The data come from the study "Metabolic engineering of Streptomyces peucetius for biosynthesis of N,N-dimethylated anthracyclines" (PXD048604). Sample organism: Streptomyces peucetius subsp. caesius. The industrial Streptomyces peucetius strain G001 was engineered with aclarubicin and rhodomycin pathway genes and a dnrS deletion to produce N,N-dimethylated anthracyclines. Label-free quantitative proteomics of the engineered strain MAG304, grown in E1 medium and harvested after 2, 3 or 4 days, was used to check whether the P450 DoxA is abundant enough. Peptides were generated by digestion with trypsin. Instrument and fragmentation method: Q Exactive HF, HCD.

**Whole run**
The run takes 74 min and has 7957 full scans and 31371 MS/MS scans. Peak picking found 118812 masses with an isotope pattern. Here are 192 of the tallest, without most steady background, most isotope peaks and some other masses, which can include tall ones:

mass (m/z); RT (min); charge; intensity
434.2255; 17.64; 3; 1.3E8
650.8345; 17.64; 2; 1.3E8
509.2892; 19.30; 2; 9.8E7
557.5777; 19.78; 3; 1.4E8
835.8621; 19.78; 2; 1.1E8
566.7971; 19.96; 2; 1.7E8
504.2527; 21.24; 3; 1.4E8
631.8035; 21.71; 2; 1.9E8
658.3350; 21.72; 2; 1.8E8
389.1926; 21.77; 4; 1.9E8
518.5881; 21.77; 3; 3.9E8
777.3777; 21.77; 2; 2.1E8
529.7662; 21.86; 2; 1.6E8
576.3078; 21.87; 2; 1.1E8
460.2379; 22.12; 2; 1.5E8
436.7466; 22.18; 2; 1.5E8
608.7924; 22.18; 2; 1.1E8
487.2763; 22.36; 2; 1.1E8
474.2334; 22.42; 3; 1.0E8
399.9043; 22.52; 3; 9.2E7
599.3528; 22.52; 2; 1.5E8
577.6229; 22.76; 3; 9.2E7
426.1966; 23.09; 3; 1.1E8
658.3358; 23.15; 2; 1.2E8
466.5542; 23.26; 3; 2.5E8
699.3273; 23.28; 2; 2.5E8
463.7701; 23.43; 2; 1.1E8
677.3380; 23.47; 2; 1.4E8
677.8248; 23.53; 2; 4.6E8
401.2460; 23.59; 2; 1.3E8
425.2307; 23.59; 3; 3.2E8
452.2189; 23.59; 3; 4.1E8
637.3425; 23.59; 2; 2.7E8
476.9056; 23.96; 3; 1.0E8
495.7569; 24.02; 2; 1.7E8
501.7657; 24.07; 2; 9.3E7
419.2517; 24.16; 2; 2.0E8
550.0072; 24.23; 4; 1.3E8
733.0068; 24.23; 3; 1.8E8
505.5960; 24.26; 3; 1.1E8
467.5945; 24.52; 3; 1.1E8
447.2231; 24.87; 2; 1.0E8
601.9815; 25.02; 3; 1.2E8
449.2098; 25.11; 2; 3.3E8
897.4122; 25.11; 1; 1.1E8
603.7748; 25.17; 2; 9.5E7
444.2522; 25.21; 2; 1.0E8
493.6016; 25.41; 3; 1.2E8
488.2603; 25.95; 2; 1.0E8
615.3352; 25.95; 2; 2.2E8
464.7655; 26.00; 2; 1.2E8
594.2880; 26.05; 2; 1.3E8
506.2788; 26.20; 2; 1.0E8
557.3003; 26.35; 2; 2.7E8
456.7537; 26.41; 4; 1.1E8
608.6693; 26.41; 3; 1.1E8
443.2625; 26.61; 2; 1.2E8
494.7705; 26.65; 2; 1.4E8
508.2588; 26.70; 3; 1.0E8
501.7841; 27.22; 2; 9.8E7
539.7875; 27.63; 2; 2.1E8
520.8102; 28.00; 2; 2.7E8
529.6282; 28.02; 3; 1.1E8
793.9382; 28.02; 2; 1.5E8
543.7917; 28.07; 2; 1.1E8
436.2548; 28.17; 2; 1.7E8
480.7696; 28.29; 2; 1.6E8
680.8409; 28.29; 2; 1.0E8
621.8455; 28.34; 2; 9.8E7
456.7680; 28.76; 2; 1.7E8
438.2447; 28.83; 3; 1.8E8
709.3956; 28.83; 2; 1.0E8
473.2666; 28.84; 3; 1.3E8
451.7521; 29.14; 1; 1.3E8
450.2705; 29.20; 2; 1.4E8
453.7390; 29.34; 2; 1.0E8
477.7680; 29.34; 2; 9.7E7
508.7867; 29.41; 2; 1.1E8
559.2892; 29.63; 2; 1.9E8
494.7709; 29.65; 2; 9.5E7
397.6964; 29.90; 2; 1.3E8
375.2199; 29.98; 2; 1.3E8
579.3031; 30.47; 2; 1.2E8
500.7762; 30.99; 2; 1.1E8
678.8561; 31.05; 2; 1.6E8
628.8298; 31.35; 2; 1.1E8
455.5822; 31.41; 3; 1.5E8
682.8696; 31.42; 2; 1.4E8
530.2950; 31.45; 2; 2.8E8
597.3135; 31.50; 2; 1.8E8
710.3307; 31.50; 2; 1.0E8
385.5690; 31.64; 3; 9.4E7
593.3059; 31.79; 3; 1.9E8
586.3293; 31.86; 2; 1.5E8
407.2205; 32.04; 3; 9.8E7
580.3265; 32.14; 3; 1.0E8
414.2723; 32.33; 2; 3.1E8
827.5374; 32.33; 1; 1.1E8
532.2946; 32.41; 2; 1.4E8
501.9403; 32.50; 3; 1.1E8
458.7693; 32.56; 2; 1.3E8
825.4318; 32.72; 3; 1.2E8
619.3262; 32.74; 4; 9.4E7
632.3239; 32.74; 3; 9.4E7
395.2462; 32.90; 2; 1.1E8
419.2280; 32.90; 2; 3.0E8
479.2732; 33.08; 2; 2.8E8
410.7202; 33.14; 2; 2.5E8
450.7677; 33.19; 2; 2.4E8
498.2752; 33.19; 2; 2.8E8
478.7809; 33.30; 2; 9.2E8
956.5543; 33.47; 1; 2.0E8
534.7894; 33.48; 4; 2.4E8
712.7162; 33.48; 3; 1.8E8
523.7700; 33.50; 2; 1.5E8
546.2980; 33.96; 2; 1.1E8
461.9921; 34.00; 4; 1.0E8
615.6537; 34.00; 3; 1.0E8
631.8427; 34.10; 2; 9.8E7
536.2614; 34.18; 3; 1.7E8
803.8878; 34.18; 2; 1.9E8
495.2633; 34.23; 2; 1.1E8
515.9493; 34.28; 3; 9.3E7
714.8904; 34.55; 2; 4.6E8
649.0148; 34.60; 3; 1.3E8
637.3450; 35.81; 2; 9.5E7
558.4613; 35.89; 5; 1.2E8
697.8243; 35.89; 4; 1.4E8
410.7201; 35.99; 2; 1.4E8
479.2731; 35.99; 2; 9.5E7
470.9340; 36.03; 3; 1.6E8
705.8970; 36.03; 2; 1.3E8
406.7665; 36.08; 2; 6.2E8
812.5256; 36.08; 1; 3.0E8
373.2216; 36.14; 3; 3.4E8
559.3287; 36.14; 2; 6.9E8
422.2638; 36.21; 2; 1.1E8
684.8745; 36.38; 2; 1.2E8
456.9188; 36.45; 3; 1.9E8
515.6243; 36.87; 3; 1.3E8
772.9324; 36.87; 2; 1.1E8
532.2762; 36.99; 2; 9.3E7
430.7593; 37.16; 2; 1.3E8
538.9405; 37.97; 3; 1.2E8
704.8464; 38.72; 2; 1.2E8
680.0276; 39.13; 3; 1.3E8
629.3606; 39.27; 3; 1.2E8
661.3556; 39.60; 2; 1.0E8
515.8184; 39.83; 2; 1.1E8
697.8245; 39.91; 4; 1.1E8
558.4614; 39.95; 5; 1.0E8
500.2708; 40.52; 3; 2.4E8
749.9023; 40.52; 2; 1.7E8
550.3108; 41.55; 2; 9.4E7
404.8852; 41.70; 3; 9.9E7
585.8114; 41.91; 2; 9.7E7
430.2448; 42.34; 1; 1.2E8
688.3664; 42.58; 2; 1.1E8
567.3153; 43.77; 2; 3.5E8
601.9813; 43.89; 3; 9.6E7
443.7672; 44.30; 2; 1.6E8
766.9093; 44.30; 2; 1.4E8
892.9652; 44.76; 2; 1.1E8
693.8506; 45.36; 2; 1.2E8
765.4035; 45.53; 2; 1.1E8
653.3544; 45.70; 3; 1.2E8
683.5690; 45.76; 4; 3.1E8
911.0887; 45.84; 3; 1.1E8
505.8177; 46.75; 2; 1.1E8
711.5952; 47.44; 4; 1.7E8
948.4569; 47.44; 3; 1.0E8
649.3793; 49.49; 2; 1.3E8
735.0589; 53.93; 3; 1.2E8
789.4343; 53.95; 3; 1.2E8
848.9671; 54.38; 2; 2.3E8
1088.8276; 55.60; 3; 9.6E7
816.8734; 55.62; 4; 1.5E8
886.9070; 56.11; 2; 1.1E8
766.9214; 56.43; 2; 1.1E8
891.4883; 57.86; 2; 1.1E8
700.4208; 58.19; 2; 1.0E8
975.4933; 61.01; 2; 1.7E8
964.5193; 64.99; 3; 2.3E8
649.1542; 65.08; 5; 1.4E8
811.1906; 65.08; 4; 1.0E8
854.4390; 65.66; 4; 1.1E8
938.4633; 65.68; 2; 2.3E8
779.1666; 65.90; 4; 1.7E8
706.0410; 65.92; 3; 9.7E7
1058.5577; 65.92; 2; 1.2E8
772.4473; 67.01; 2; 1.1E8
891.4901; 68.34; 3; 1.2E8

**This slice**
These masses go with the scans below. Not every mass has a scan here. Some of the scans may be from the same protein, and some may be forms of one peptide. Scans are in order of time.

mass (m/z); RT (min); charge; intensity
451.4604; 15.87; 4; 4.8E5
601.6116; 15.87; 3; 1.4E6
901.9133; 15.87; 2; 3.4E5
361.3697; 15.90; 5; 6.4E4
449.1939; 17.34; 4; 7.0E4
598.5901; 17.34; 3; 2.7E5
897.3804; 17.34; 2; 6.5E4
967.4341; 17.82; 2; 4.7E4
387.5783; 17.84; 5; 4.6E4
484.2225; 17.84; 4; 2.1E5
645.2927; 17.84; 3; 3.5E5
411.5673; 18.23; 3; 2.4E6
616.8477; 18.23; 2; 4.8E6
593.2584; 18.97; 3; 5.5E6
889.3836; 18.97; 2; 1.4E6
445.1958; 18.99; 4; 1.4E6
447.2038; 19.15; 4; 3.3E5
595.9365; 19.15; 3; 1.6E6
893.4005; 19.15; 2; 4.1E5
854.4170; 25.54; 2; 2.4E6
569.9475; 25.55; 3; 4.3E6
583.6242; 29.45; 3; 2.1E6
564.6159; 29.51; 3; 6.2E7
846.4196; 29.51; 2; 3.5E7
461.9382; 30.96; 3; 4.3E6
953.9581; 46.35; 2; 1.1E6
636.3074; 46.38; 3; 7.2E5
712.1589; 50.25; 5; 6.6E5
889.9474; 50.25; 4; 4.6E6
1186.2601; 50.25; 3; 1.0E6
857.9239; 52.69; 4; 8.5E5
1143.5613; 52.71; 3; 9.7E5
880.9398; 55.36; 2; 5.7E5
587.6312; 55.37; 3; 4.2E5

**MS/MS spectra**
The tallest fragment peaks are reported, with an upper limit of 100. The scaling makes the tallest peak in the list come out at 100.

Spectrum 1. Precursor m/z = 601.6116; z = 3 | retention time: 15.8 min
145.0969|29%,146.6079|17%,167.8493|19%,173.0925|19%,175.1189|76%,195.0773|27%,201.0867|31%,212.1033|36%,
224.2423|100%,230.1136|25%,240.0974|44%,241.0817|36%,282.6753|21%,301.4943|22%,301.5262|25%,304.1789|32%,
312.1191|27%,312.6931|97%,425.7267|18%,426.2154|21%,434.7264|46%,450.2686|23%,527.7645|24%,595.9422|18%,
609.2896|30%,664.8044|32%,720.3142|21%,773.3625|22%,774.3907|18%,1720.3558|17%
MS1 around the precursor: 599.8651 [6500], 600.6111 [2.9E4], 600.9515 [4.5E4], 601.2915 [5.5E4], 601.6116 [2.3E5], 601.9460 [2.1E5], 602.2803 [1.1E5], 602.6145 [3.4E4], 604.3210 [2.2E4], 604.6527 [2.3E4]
Rank 1: QEAEQYADEDHRRR (prob. 90%)
Protein: Chaperone protein DnaK (dnaK, A0ABY6IB50)
Fragment matches: y1 175.1189, y4++ 312.6931, y6++ 434.7264, y8++ 527.7645, y9++ 609.2896, y12++ 773.3625, y4-NH3++ 304.1789, y6-H2O++ 425.7267, y6-NH3++ 426.2154, y10-NH3++ 664.8044, b2-H2O 240.0974, b2-NH3 241.0817, b3-NH3 312.1191, a2 230.1136, p-NH3+++ 595.9422, internal EA-CO 173.0925, internal EA 201.0867, internal HRR 450.2686

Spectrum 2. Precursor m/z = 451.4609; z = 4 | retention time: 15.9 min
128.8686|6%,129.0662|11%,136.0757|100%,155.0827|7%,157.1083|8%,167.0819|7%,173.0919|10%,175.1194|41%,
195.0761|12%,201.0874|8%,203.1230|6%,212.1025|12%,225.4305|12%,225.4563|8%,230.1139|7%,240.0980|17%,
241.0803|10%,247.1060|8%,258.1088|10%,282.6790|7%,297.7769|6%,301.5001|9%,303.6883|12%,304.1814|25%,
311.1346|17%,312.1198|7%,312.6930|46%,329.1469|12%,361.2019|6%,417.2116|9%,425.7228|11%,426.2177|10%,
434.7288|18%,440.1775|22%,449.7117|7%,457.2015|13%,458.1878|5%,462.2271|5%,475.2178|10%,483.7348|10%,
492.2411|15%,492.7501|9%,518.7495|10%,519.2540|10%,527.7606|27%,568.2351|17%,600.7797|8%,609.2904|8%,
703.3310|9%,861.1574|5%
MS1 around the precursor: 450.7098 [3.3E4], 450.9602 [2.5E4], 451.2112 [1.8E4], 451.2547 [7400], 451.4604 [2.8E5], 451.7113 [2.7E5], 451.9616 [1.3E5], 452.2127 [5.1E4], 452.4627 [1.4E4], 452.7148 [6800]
Same neutral mass as scan 1, in a different charge state and at about the same time. The peaks in common include that scan's y1, y4++, y6++, y8++ and y9++.
Rank 1: QEAEQYADEDHRRR (prob. 99%)
Protein: Chaperone protein DnaK (dnaK, A0ABY6IB50)
Fragment matches: y1 175.1194, y4++ 312.6930, y6++ 434.7288, y7++ 492.2411, y8++ 527.7606, y9++ 609.2904, b2 258.1088, b3 329.1469, b4 458.1878, y1-H2O 157.1083, y4-NH3++ 304.1814, y5-H2O++ 361.2019, y6-H2O++ 425.7228, y6-NH3++ 426.2177, y7-NH3++ 483.7348, y8-H2O++ 518.7495, y8-NH3++ 519.2540, y9-NH3++ 600.7797, b2-H2O 240.0980, b2-NH3 241.0803, b3-H2O 311.1346, b3-NH3 312.1198, b4-H2O 440.1775, b5-H2O 568.2351, a2 230.1139, internal EA-CO 173.0919, internal EA 201.0874, immonium Y 136.0757

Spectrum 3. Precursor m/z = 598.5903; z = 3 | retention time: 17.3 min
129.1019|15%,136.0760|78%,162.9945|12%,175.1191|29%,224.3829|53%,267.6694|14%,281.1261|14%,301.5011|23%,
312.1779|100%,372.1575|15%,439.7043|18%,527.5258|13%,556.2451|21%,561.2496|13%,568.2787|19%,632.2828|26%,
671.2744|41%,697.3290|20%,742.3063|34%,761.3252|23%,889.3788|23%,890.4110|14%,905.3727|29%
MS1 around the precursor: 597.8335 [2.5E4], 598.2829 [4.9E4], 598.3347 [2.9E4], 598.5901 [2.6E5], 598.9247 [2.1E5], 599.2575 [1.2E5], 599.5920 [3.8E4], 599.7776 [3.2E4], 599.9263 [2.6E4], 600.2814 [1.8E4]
Rank 1: M(+15.99)RQEAEQYADEDHR (prob. 99%)
Protein: Chaperone protein DnaK (dnaK, A0ABY6IB50)
Fragment matches: y1 175.1191, y2 312.1779, y4 556.2451, y5 671.2744, y6 742.3063, y7 905.3727, b4 561.2496, b4++ 281.1261, b5 632.2828, b6 761.3252, b7 889.3788, b6-CH4SO 697.3290, b6-H2O++ 372.1575, immonium Y 136.0760

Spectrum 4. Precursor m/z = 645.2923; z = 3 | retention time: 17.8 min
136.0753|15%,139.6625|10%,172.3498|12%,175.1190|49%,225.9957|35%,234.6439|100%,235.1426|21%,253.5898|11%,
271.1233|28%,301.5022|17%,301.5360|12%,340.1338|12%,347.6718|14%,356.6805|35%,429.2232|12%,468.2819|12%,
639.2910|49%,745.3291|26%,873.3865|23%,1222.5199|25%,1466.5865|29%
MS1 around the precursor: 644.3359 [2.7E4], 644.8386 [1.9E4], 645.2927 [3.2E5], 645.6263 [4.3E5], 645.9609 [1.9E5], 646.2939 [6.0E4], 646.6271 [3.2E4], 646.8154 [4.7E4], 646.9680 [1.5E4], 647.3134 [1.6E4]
Rank 1: MRQEAEQYADEDHRR (prob. 90%)
Protein: Chaperone protein DnaK (dnaK, A0ABY6IB50)
Fragment matches: y1 175.1190, y3 468.2819, y3++ 234.6439, y5++ 356.6805, b6 745.3291, b7 873.3865, b10 1222.5199, b12 1466.5865, y5-H2O++ 347.6718, b2-NH3 271.1233, p-H2O+++ 639.2910, immonium Y 136.0753

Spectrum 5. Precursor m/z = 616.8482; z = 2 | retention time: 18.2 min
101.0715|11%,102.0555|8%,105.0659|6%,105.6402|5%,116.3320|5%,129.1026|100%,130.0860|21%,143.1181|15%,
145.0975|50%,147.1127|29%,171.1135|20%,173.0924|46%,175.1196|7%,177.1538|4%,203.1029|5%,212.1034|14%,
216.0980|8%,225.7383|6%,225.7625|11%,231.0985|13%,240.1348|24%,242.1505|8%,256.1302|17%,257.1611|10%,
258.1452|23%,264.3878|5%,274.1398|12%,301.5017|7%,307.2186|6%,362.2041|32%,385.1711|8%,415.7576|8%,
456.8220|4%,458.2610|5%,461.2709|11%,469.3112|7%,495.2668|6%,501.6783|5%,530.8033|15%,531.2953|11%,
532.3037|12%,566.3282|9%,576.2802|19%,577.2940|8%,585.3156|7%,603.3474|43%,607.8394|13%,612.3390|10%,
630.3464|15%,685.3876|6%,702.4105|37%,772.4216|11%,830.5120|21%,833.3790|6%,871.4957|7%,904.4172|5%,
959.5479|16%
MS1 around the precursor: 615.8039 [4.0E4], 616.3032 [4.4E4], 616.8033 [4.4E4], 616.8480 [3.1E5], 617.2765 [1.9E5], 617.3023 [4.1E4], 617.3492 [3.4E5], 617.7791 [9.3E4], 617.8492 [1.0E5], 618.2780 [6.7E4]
Rank 1: TATEKVAAVSQK (prob. 99%)
Protein: Chaperone protein DnaK (dnaK, A0ABY6IB50)
Fragment matches: y1 147.1127, y3 362.2041, y4 461.2709, y5 532.3037, y6 603.3474, y7 702.4105, y8 830.5120, y8++ 415.7576, y9 959.5479, y10++ 530.8033, y11++ 566.3282, b2 173.0924, b3 274.1398, b6 630.3464, b8 772.4216, b9 871.4957, y1-H2O 129.1026, y1-NH3 130.0860, y2-H2O 257.1611, y2-NH3 258.1452, y7-NH3 685.3876, b3-H2O 256.1302, b4-H2O 385.1711, b6-H2O 612.3390, a2 145.0975, p-H2O++ 607.8394, internal VA-CO 143.1181, internal VA 171.1135, internal TE-CO 203.1029, internal SQ 216.0980, internal TE 231.0985, internal VAA 242.1505, internal TEKV 458.2610, immonium Q 101.0715, immonium E 102.0555

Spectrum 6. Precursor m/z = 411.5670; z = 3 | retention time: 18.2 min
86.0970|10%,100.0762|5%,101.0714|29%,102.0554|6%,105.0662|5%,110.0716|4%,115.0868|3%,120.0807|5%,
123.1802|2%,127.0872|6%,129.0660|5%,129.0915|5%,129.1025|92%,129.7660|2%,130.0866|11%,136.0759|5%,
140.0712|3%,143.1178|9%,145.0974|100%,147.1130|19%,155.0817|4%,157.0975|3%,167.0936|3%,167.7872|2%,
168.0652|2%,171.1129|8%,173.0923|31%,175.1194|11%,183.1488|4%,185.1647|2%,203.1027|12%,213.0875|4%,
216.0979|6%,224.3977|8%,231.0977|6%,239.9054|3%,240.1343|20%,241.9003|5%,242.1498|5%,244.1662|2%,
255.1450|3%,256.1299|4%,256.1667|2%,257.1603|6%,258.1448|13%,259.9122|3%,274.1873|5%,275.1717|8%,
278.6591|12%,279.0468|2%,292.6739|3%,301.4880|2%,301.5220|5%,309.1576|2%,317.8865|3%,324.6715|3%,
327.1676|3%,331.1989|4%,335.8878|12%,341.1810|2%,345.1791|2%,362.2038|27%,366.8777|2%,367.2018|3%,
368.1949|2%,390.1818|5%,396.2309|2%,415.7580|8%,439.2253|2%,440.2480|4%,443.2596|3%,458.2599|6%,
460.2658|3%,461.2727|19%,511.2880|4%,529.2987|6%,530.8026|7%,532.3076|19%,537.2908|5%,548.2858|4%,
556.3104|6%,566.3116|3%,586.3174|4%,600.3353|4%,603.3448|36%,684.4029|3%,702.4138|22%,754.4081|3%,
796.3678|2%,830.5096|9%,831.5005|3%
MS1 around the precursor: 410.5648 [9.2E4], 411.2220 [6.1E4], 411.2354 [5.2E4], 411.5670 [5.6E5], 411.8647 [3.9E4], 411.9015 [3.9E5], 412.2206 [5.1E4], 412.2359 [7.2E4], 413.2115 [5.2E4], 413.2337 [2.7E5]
Same neutral mass as scan 5, at another charge and at about the same time. Recurring here: that scan's y3, y4, y5, y6, y7, y8, y8++ and y10++.
Rank 1: TATEKVAAVSQK (prob. 99%)
Protein: Chaperone protein DnaK (dnaK, A0ABY6IB50)
Fragment matches: y1 147.1130, y2 275.1717, y3 362.2038, y4 461.2727, y5 532.3076, y6 603.3448, y7 702.4138, y8 830.5096, y8++ 415.7580, y10++ 530.8026, b2 173.0923, y1-H2O 129.1025, y1-NH3 130.0866, y2-H2O 257.1603, y2-NH3 258.1448, y3-NH3 345.1791, y4-H2O 443.2596, y6-NH3 586.3174, y7-H2O 684.4029, b2-H2O 155.0817, b3-H2O 256.1299, b8-H2O 754.4081, a2 145.0974, internal VA-CO 143.1178, internal VA 171.1129, internal TE-CO 203.1027, internal TE-H2O 213.0875, internal SQ 216.0979, internal TE 231.0977, internal VAA 242.1498, internal TEKV 458.2599, immonium Q 101.0714, immonium E 102.0554

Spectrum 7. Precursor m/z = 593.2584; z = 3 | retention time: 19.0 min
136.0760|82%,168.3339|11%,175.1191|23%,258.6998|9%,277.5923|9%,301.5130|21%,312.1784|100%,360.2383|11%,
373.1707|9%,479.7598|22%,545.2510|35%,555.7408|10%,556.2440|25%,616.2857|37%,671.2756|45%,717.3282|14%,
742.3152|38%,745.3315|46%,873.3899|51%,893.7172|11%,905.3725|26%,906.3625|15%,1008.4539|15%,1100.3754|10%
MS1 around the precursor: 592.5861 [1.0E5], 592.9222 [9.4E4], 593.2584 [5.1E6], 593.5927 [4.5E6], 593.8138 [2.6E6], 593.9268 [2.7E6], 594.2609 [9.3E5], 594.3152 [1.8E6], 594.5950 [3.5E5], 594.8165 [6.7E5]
Relative to scan 3, this peptide measures about 16.00 Da lighter. The peaks in common include that scan's y1, y2, y4, y5, y6 and y7. Moved by the same mass: that scan's b4 to 545.2510, b5 to 616.2857, b6 to 745.3315, b7 to 873.3899.
Rank 1: MRQEAEQYADEDHR (prob. 99%)
Protein: Chaperone protein DnaK (dnaK, A0ABY6IB50)
Fragment matches: y1 175.1191, y2 312.1784, y4 556.2440, y5 671.2756, y6 742.3152, y7 905.3725, b4 545.2510, b5 616.2857, b6 745.3315, b6++ 373.1707, b7 873.3899, immonium Y 136.0760

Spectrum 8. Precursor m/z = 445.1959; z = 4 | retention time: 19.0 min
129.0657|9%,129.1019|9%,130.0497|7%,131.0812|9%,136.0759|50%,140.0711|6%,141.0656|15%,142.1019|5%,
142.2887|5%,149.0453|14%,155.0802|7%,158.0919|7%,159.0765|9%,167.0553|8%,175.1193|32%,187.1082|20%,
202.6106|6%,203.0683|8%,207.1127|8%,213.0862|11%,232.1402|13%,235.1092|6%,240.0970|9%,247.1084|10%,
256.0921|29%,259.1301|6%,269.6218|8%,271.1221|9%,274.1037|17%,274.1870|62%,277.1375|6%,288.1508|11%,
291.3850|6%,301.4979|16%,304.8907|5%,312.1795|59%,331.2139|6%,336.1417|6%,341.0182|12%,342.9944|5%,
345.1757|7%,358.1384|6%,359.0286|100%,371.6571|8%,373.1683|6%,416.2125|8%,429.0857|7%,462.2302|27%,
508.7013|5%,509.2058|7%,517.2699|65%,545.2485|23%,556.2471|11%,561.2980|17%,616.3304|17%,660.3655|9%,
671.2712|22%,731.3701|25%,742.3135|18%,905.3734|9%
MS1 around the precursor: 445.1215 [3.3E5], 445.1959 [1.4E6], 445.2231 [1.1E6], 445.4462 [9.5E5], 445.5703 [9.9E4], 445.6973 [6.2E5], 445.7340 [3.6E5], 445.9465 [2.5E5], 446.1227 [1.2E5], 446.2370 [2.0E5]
Same neutral mass as scan 7, at another charge and at about the same time. Recurring here: scan 7's b4, b6++, y1, y2, y4, y5, y6 and y7.
Rank 1: MRQEAEQYADEDHR (prob. 99%)
Protein: Chaperone protein DnaK (dnaK, A0ABY6IB50)
Fragment matches: y1 175.1193, y2 312.1795, y4 556.2471, y5 671.2712, y5++ 336.1417, y6 742.3135, y6++ 371.6571, y7 905.3734, b2 288.1508, b3 416.2125, b4 545.2485, b6++ 373.1683, y1-NH3 158.0919, y4-H2O++ 269.6218, y8-NH3++ 508.7013, b2-NH3 271.1221, immonium Y 136.0759, y8-NH3++ isotope 509.2058

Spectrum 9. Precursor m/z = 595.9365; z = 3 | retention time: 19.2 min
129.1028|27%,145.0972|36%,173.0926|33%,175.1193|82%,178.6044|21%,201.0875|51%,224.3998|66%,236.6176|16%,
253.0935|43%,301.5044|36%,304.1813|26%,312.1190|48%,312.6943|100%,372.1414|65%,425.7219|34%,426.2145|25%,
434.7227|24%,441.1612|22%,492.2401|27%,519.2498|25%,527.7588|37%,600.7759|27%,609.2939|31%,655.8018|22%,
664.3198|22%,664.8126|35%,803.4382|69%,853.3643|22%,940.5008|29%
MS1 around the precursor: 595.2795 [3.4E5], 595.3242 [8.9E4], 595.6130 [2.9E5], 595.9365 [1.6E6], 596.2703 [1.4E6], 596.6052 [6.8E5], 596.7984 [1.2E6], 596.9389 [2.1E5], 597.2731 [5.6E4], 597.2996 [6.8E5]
Relative to scan 1, the neutral mass is about 17.03 Da lighter. The peaks in common include scan 1's y1, y4++, y6++, y8++ and y9++.
Rank 1: (-17.03)-QEAEQYADEDHRRR (prob. 99%)
Protein: Chaperone protein DnaK (dnaK, A0ABY6IB50)
Fragment matches: y1 175.1193, y4++ 312.6943, y6++ 434.7227, y7++ 492.2401, y8++ 527.7588, y9++ 609.2939, b3 312.1190, b4 441.1612, y4-NH3++ 304.1813, y6-H2O++ 425.7219, y6-NH3++ 426.2145, y8-NH3++ 519.2498, y9-NH3++ 600.7759, y10-H2O++ 664.3198, y10-NH3++ 664.8126, internal EA-CO 173.0926, internal EA 201.0875, internal DH 253.0935

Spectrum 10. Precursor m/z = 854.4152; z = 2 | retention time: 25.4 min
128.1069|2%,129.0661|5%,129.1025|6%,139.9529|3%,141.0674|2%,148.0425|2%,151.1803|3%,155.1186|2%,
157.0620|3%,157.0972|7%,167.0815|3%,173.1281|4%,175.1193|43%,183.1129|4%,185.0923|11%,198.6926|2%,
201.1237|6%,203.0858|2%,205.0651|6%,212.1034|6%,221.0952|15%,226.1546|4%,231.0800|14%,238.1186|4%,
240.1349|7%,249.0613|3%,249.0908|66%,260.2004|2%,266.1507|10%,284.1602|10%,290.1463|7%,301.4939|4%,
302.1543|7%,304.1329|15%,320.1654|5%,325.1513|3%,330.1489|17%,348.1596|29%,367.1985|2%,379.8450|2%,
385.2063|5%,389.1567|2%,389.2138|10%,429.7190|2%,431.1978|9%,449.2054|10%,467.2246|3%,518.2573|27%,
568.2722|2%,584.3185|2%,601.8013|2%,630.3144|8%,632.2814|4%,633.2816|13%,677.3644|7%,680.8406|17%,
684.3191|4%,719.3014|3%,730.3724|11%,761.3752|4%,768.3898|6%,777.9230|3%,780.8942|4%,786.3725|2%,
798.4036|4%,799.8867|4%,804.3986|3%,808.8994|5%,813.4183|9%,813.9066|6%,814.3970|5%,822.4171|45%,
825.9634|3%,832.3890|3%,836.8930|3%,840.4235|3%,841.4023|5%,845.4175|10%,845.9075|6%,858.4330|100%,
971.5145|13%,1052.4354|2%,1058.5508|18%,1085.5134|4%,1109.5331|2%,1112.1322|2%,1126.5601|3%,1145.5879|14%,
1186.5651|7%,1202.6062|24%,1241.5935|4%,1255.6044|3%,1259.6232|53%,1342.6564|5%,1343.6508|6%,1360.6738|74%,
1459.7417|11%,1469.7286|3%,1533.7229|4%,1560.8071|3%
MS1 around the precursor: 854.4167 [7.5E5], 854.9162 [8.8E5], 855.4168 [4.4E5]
Rank 1: M(+15.99)TVTGGSSLPKDEVDR (prob. 99%)
Protein: Chaperone protein DnaK (dnaK, A0ABY6IB50)
Fragment matches: y1 175.1193, y2 290.1463, y3 389.2138, y4 518.2573, y5 633.2816, y6 761.3752, y7 858.4330, y8 971.5145, y9 1058.5508, y10 1145.5879, y11 1202.6062, y11++ 601.8013, y12 1259.6232, y12++ 630.3144, y13 1360.6738, y13++ 680.8406, y14 1459.7417, y14++ 730.3724, y15 1560.8071, y15++ 780.8942, b2 249.0908, b3 348.1596, b4 449.2054, b15 1533.7229, y7-H2O 840.4235, y7-NH3 841.4023, y13-H2O 1342.6564, y13-NH3 1343.6508, b2-CH4SO 185.0923, b2-H2O 231.0800, b3-CH4SO 284.1602, b3-H2O 330.1489, b4-CH4SO 385.2063, b4-H2O 431.1978, b7-H2O 632.2814, b8-H2O 719.3014, b9-H2O 832.3890, a2 221.0952, a3 320.1654, p-CH4SO++ 822.4171, p-H2O++ 845.4175, p-NH3++ 845.9075, internal TV-CO 173.1281, internal TV-H2O 183.1129, internal TV 201.1237, internal PK 226.1546, internal PKDEVD 684.3191

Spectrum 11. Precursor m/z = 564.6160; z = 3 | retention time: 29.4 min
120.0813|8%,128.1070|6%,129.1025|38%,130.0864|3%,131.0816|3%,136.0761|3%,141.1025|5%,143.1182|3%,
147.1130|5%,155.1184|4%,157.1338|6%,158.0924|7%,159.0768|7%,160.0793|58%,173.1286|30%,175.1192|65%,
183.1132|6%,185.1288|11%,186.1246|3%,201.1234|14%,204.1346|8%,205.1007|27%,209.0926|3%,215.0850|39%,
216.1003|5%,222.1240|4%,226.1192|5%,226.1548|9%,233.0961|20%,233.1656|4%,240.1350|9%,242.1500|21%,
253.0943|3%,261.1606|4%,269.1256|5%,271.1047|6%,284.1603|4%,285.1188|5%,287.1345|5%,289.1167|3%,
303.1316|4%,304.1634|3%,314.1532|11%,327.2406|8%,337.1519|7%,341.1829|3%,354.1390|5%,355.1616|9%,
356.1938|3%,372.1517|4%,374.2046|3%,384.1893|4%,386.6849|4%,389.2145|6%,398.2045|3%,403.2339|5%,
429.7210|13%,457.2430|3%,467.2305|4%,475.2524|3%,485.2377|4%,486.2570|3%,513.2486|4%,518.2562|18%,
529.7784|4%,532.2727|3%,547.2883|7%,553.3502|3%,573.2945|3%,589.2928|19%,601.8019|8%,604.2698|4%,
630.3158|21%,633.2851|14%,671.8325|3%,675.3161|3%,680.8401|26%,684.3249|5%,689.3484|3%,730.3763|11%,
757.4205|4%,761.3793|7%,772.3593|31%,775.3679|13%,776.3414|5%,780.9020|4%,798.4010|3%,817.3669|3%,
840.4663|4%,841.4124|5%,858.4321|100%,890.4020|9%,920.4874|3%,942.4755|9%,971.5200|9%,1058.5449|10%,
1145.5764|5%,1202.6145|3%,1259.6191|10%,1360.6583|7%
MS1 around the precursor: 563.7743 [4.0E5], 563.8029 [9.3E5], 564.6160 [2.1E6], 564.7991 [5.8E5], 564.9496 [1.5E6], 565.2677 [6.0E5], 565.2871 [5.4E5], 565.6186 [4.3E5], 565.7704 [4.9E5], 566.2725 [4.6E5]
Relative to scan 10, this peptide measures about 15.99 Da lighter. Recurring here: that scan's y11, y11++, y12, y12++, y13, y13++, y14++ and y15++. Shifted by that mass: scan 10's b2 to 233.0961.
Rank 1: MTVTGGSSLPKDEVDR (prob. 99%)
Protein: Chaperone protein DnaK (dnaK, A0ABY6IB50)
Fragment matches: y1 175.1192, y3 389.2145, y4 518.2562, y5 633.2851, y6 761.3793, y7 858.4321, y7++ 429.7210, y8 971.5200, y8++ 486.2570, y9 1058.5449, y9++ 529.7784, y10 1145.5764, y10++ 573.2945, y11 1202.6145, y11++ 601.8019, y12 1259.6191, y12++ 630.3158, y13 1360.6583, y13++ 680.8401, y14++ 730.3763, y15++ 780.9020, b2 233.0961, y1-NH3 158.0924, y7-NH3 841.4124, y13-H2O++ 671.8325, b2-H2O 215.0850, b3-H2O 314.1532, a2 205.1007, a3 304.1634, internal TG-CO 131.0816, internal TG 159.0768, internal TV-CO 173.1286, internal TV-H2O 183.1132, internal TV 201.1234, internal TGG 216.1003, internal PK 226.1548, internal GGSS 289.1167, internal TGGS 303.1316, internal PKD 341.1829, internal PKDEVD 684.3249

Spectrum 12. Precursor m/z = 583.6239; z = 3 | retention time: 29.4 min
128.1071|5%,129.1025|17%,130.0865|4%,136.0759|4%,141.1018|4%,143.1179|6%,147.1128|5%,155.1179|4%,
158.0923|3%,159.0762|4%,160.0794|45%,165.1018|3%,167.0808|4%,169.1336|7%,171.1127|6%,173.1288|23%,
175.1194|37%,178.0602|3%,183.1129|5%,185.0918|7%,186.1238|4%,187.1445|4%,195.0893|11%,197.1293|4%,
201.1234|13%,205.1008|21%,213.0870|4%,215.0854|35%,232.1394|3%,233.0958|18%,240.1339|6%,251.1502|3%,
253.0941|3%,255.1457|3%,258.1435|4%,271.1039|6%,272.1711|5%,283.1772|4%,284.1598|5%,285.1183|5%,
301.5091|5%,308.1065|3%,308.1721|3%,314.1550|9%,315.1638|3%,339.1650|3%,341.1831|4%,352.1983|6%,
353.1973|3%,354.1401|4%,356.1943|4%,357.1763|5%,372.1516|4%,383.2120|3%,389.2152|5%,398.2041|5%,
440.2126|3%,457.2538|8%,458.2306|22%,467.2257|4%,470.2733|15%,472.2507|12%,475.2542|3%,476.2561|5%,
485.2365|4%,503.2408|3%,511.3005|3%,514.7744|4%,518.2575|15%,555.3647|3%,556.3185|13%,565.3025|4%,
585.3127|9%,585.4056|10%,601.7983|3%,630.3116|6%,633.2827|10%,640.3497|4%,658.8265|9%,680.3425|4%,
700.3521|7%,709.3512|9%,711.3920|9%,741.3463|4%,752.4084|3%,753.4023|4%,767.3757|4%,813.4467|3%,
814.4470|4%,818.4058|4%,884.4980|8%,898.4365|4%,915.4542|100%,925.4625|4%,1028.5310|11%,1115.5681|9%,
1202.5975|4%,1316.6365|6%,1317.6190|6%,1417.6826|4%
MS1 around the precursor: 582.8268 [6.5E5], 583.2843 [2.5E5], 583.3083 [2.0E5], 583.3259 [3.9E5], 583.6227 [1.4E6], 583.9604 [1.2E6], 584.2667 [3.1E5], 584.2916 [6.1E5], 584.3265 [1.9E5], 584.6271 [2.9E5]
Compared with scan 11, the neutral mass is about 57.02 Da heavier. Shared peaks include that scan's b2, y1, y3, y4 and y5. Moved by the same mass, divided by the ion's charge: scan 11's y6 to 818.4058, y7 to 915.4542, y7++ to 458.2306, y8 to 1028.5310, y8++ to 514.7744.
Rank 1: MTVTGGSSLPK(+57.02)DEVDR (prob. 90%)
Protein: Chaperone protein DnaK (dnaK, A0ABY6IB50)
Fragment matches: y1 175.1194, y3 389.2152, y4 518.2575, y5 633.2827, y6 818.4058, y7 915.4542, y7++ 458.2306, y8 1028.5310, y8++ 514.7744, y9 1115.5681, y10 1202.5975, y10++ 601.7983, y11++ 630.3116, y12 1316.6365, y12++ 658.8265, y13 1417.6826, y13++ 709.3512, b2 233.0958, y1-NH3 158.0923, y7-NH3 898.4365, y13-H2O++ 700.3521, b2-H2O 215.0854, b3-H2O 314.1550, a2 205.1008, internal TG 159.0762, internal TV-CO 173.1288, internal TV-H2O 183.1129, internal TV 201.1234, internal VTG-H2O 240.1339, internal VTG 258.1435, internal PK(+57.02) 283.1772, internal VTGG 315.1638, internal PK(+57.02)D 398.2041, internal PK(+57.02)DEVD 741.3463

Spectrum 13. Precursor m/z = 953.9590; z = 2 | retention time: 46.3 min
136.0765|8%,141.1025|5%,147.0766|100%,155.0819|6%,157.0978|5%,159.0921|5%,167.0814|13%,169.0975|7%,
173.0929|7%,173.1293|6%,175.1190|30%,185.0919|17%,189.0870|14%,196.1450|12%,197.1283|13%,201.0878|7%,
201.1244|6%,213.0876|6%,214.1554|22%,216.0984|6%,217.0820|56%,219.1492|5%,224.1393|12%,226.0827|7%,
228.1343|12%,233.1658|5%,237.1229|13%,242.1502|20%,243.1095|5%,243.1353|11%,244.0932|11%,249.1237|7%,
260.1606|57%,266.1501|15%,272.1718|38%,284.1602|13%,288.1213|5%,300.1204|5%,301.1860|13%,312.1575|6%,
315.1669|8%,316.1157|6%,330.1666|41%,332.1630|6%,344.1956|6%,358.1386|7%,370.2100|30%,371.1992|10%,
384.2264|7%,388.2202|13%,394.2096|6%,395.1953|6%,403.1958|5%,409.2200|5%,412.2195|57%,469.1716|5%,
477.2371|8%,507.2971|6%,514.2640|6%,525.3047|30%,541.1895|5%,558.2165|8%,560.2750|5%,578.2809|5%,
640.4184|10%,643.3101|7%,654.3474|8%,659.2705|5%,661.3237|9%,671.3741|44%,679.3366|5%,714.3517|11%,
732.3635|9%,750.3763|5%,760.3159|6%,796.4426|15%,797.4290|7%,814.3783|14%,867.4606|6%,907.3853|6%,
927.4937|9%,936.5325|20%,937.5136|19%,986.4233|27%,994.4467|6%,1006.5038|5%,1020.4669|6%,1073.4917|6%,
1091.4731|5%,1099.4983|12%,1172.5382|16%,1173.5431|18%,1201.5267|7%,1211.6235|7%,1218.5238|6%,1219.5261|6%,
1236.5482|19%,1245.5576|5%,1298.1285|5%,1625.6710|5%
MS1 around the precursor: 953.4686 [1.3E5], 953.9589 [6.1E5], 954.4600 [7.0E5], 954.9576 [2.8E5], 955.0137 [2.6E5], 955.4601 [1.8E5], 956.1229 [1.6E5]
Rank 1: SEIFTTAEDNQPSVQIQ (prob. 99%)
Protein: Chaperone protein DnaK (dnaK, A0ABY6IB50)
Fragment matches: y1 147.0766, y2 260.1606, y3 388.2202, y6 671.3741, b2 217.0820, b3 330.1666, b4 477.2371, b5 578.2809, b6 679.3366, b7 750.3763, b9 994.4467, b11 1236.5482, y2-H2O 242.1502, y2-NH3 243.1353, y3-H2O 370.2100, y3-NH3 371.1992, y6-NH3 654.3474, b3-H2O 312.1575, b5-H2O 560.2750, b6-H2O 661.3237, b7-H2O 732.3635, b10-NH3 1091.4731, b11-H2O 1218.5238, b11-NH3 1219.5261, a2 189.0870, internal PSV-H2O 266.1501, internal PSV 284.1602, internal SVQ 315.1669, internal AED 316.1157, internal DNQ 358.1386, internal QPSV 412.2195, internal PSVQI 525.3047

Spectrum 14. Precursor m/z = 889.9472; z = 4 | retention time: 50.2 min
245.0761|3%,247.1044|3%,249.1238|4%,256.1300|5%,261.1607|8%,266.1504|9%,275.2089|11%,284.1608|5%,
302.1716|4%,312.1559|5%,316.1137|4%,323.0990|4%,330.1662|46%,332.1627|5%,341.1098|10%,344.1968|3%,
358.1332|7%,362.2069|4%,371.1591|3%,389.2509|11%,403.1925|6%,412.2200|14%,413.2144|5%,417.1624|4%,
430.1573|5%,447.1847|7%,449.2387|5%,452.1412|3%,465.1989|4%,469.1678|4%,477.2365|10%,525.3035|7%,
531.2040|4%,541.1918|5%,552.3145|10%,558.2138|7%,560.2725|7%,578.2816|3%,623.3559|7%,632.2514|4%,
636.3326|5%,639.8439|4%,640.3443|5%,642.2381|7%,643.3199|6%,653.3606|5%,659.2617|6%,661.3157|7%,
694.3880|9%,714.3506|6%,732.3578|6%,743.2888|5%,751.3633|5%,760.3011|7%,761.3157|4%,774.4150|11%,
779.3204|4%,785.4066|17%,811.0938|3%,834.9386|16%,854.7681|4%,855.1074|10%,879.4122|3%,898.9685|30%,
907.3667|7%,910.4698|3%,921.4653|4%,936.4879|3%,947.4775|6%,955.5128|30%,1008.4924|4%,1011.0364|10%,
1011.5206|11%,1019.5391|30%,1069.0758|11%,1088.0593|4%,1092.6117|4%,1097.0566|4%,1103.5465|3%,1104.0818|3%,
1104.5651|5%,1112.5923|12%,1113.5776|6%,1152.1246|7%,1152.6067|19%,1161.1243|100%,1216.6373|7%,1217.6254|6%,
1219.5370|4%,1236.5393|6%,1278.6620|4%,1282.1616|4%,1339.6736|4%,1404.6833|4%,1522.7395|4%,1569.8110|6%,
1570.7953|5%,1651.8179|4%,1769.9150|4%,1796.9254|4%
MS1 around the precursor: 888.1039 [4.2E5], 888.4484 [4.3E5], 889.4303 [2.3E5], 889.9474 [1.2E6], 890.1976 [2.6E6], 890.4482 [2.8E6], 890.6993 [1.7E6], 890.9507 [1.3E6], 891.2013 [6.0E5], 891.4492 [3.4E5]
Compared with scan 13, this peptide measures about 1649.86 Da heavier. Recurring here: that scan's b3, b4, b5 and b11. Shifted by that mass: that scan's y1 to 1796.9254 (y15 here).
Rank 1: SEIFTTAEDNQPSVQIQVYQGEREIAAYNKK (prob. 99%)
Protein: Chaperone protein DnaK (dnaK, A0ABY6IB50)
Fragment matches: y2 275.2089, y3 389.2509, y4 552.3145, y5 623.3559, y6 694.3880, y9 1092.6117, y11++ 639.8439, y13 1569.8110, y13++ 785.4066, y14++ 834.9386, y15 1796.9254, y15++ 898.9685, y16++ 955.5128, y17++ 1019.5391, y18++ 1069.0758, y19++ 1112.5923, y20++ 1161.1243, y20+++ 774.4150, y22++ 1282.1616, y22+++ 855.1074, y23++ 1339.6736, b3 330.1662, b4 477.2365, b5 578.2816, b8 879.4122, b11 1236.5393, y17-NH3++ 1011.0364, y19-NH3++ 1104.0818, y20-H2O++ 1152.1246, y20-NH3++ 1152.6067, y21-NH3++ 1216.6373, b3-H2O 312.1559, b5-H2O 560.2725, b6-H2O 661.3157, b7-H2O 732.3578, a3 302.1716, a4 449.2387, internal ED 245.0761, internal FT 249.1238, internal IF 261.1607, internal PSV-H2O 266.1504, internal PSV 284.1608, internal AED 316.1137, internal IFT-H2O 344.1968, internal DNQ 358.1332, internal IFT 362.2069, internal QPSV 412.2200, internal TAED 417.1624, internal AEDN 430.1573, internal PSVQI 525.3035, internal PSVQIQ 653.3606, y11++ isotope 640.3443

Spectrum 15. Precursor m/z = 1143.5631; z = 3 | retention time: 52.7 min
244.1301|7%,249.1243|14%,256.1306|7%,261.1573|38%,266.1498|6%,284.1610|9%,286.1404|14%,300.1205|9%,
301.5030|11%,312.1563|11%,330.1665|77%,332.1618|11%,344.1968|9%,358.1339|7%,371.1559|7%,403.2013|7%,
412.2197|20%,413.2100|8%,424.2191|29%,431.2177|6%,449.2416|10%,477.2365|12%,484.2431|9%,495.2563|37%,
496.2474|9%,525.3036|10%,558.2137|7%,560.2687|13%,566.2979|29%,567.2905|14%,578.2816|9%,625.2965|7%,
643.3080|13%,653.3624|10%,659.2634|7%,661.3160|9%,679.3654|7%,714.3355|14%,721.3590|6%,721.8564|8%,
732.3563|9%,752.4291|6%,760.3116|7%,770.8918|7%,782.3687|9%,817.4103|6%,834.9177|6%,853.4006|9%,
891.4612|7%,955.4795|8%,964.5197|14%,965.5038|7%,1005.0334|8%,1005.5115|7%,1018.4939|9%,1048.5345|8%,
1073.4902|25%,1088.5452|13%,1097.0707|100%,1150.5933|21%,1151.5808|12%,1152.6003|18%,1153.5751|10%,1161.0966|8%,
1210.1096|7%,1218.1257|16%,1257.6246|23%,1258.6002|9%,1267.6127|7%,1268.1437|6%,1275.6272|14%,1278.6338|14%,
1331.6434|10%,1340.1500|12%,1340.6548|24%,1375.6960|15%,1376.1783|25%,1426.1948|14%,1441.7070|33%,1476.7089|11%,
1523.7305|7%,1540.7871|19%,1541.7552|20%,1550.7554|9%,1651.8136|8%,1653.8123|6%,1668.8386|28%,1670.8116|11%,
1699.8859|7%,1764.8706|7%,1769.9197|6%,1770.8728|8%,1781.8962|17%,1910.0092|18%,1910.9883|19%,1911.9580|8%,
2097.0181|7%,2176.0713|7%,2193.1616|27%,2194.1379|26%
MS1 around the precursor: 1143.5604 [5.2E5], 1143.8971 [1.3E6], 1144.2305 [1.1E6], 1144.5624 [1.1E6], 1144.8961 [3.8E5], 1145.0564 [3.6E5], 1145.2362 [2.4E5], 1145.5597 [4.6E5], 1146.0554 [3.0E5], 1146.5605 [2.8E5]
Relative to scan 14, this peptide measures about 128.09 Da lighter. Recurring here: that scan's b3, b4 and b5. Shifted by that mass: that scan's y3 to 261.1573 (y2 here), y4 to 424.2191 (y3 here), y5 to 495.2563 (y4 here), y6 to 566.2979 (y5 here), y9 to 964.5197 (y8 here).
Rank 1: SEIFTTAEDNQPSVQIQVYQGEREIAAYNK (prob. 99%)
Protein: Chaperone protein DnaK (dnaK, A0ABY6IB50)
Fragment matches: y2 261.1573, y3 424.2191, y4 495.2563, y5 566.2979, y6 679.3654, y8 964.5197, y10 1150.5933, y11 1278.6338, y12 1441.7070, y12++ 721.3590, y13 1540.7871, y13++ 770.8918, y14 1668.8386, y14++ 834.9177, y15 1781.8962, y15++ 891.4612, y16 1910.0092, y16++ 955.4795, y17++ 1005.0334, y18++ 1048.5345, y19 2193.1616, y19++ 1097.0707, y20++ 1161.0966, y21++ 1218.1257, y22++ 1275.6272, y23++ 1340.1500, y24++ 1375.6960, y25++ 1426.1948, y26++ 1476.7089, b3 330.1665, b4 477.2365, b5 578.2816, y2-NH3 244.1301, y10-NH3++ 567.2905, y13-NH3 1523.7305, y14-NH3 1651.8136, y15-NH3 1764.8706, y19-NH3 2176.0713, y19-NH3++ 1088.5452, y20-NH3++ 1152.6003, y23-NH3++ 1331.6434, y27-NH3++ 1541.7552, b3-H2O 312.1563, b5-H2O 560.2687, b6-H2O 661.3160, b7-H2O 732.3563, a4 449.2416, internal FT 249.1243, internal PSV-H2O 266.1498, internal PSV 284.1610, internal DNQ 358.1339, internal QPSV 412.2197, internal PSVQI 525.3036, internal PSVQIQ 653.3624, y12++ isotope 721.8564, y23++ isotope 1340.6548
Apparently also in the isolation window: VDALTTDDSILAGYASQEQYK/2 at m/z 1144.55, with b3 286.1404, y6 782.3687, y7 853.4006, y9 1073.4902

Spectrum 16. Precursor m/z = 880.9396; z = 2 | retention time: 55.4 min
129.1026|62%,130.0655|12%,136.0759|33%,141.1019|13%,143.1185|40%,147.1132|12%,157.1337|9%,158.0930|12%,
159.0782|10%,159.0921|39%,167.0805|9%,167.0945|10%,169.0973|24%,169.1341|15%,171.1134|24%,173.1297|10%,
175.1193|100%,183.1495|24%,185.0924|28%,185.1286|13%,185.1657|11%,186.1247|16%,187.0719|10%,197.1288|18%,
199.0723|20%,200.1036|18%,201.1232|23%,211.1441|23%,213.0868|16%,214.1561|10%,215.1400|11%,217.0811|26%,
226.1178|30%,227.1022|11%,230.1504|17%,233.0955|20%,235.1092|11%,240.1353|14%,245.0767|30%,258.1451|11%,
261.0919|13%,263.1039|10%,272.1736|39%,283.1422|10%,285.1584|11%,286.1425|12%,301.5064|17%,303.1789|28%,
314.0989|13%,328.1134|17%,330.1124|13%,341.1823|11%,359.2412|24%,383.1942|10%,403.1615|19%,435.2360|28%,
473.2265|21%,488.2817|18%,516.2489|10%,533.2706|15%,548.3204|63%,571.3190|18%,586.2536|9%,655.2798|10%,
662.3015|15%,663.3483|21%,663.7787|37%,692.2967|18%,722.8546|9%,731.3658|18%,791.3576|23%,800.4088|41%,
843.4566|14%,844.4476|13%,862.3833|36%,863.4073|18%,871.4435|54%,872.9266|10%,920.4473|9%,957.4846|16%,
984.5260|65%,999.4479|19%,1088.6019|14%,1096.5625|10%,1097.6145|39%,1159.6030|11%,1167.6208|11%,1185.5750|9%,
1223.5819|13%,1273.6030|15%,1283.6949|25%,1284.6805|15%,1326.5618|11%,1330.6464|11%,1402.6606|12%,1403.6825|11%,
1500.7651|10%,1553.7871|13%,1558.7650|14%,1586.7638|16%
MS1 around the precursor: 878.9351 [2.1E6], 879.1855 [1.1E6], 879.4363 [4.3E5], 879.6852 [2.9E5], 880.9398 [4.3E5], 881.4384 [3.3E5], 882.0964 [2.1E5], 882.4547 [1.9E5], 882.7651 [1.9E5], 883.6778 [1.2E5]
Rank 1: EMSEWLLAHDLPYR selected as M+1 (prob. 90%)
Fragment matches: y1 175.1193, y3 435.2360, y4 548.3204, y5 663.3483, y6 800.4088, y7 871.4435, y8 984.5260, y9 1097.6145, y10 1283.6949, b2 261.0919, y1-NH3 158.0930, b3-H2O 330.1124, a2 233.0955, internal SEW 403.1615, internal SEWL 516.2489, immonium Y 136.0759, immonium W 159.0921

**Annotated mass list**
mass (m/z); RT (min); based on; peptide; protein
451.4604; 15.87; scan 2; QEAEQYADEDHRRR; dnaK
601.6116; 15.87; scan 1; QEAEQYADEDHRRR; dnaK
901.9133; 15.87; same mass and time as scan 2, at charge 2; QEAEQYADEDHRRR; dnaK
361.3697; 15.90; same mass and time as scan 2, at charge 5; QEAEQYADEDHRRR; dnaK
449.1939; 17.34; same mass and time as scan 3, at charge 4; M(+15.99)RQEAEQYADEDHR; dnaK
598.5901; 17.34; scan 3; M(+15.99)RQEAEQYADEDHR; dnaK
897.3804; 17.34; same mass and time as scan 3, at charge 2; M(+15.99)RQEAEQYADEDHR; dnaK
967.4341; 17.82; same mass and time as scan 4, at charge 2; MRQEAEQYADEDHRR; dnaK
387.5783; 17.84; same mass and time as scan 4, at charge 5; MRQEAEQYADEDHRR; dnaK
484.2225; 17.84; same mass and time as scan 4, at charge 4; MRQEAEQYADEDHRR; dnaK
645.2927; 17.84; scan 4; MRQEAEQYADEDHRR; dnaK
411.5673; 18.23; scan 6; TATEKVAAVSQK; dnaK
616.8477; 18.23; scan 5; TATEKVAAVSQK; dnaK
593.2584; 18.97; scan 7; MRQEAEQYADEDHR; dnaK
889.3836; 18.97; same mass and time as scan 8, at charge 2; MRQEAEQYADEDHR; dnaK
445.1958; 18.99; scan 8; MRQEAEQYADEDHR; dnaK
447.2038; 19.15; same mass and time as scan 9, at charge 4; (-17.03)-QEAEQYADEDHRRR; dnaK
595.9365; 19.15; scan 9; (-17.03)-QEAEQYADEDHRRR; dnaK
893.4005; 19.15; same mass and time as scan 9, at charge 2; (-17.03)-QEAEQYADEDHRRR; dnaK
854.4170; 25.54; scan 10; M(+15.99)TVTGGSSLPKDEVDR; dnaK
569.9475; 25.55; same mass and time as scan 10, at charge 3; M(+15.99)TVTGGSSLPKDEVDR; dnaK
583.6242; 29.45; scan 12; MTVTGGSSLPK(+57.02)DEVDR; dnaK
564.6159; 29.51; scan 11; MTVTGGSSLPKDEVDR; dnaK
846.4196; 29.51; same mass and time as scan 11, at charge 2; MTVTGGSSLPKDEVDR; dnaK
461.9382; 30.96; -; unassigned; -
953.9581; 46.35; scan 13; SEIFTTAEDNQPSVQIQ; dnaK
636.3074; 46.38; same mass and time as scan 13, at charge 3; SEIFTTAEDNQPSVQIQ; dnaK
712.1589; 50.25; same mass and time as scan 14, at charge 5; SEIFTTAEDNQPSVQIQVYQGEREIAAYNKK; dnaK
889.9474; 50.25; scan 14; SEIFTTAEDNQPSVQIQVYQGEREIAAYNKK; dnaK
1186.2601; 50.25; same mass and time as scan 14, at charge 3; SEIFTTAEDNQPSVQIQVYQGEREIAAYNKK; dnaK
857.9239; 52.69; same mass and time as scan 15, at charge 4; SEIFTTAEDNQPSVQIQVYQGEREIAAYNK; dnaK
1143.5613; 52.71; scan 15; SEIFTTAEDNQPSVQIQVYQGEREIAAYNK; dnaK
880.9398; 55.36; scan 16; EMSEWLLAHDLPYR selected as M+1; -
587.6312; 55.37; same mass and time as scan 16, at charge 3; EMSEWLLAHDLPYR selected as M+1; -

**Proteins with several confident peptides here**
- Scans 1, 2, 3, 4, 5, 6, 7, 8, 9, 10, 11, 12, 13, 14 and 15: 8 peptides of Chaperone protein DnaK (dnaK, A0ABY6IB50). These scans cover residues 394-424, 470-501 and 557-568 of its 613 residues.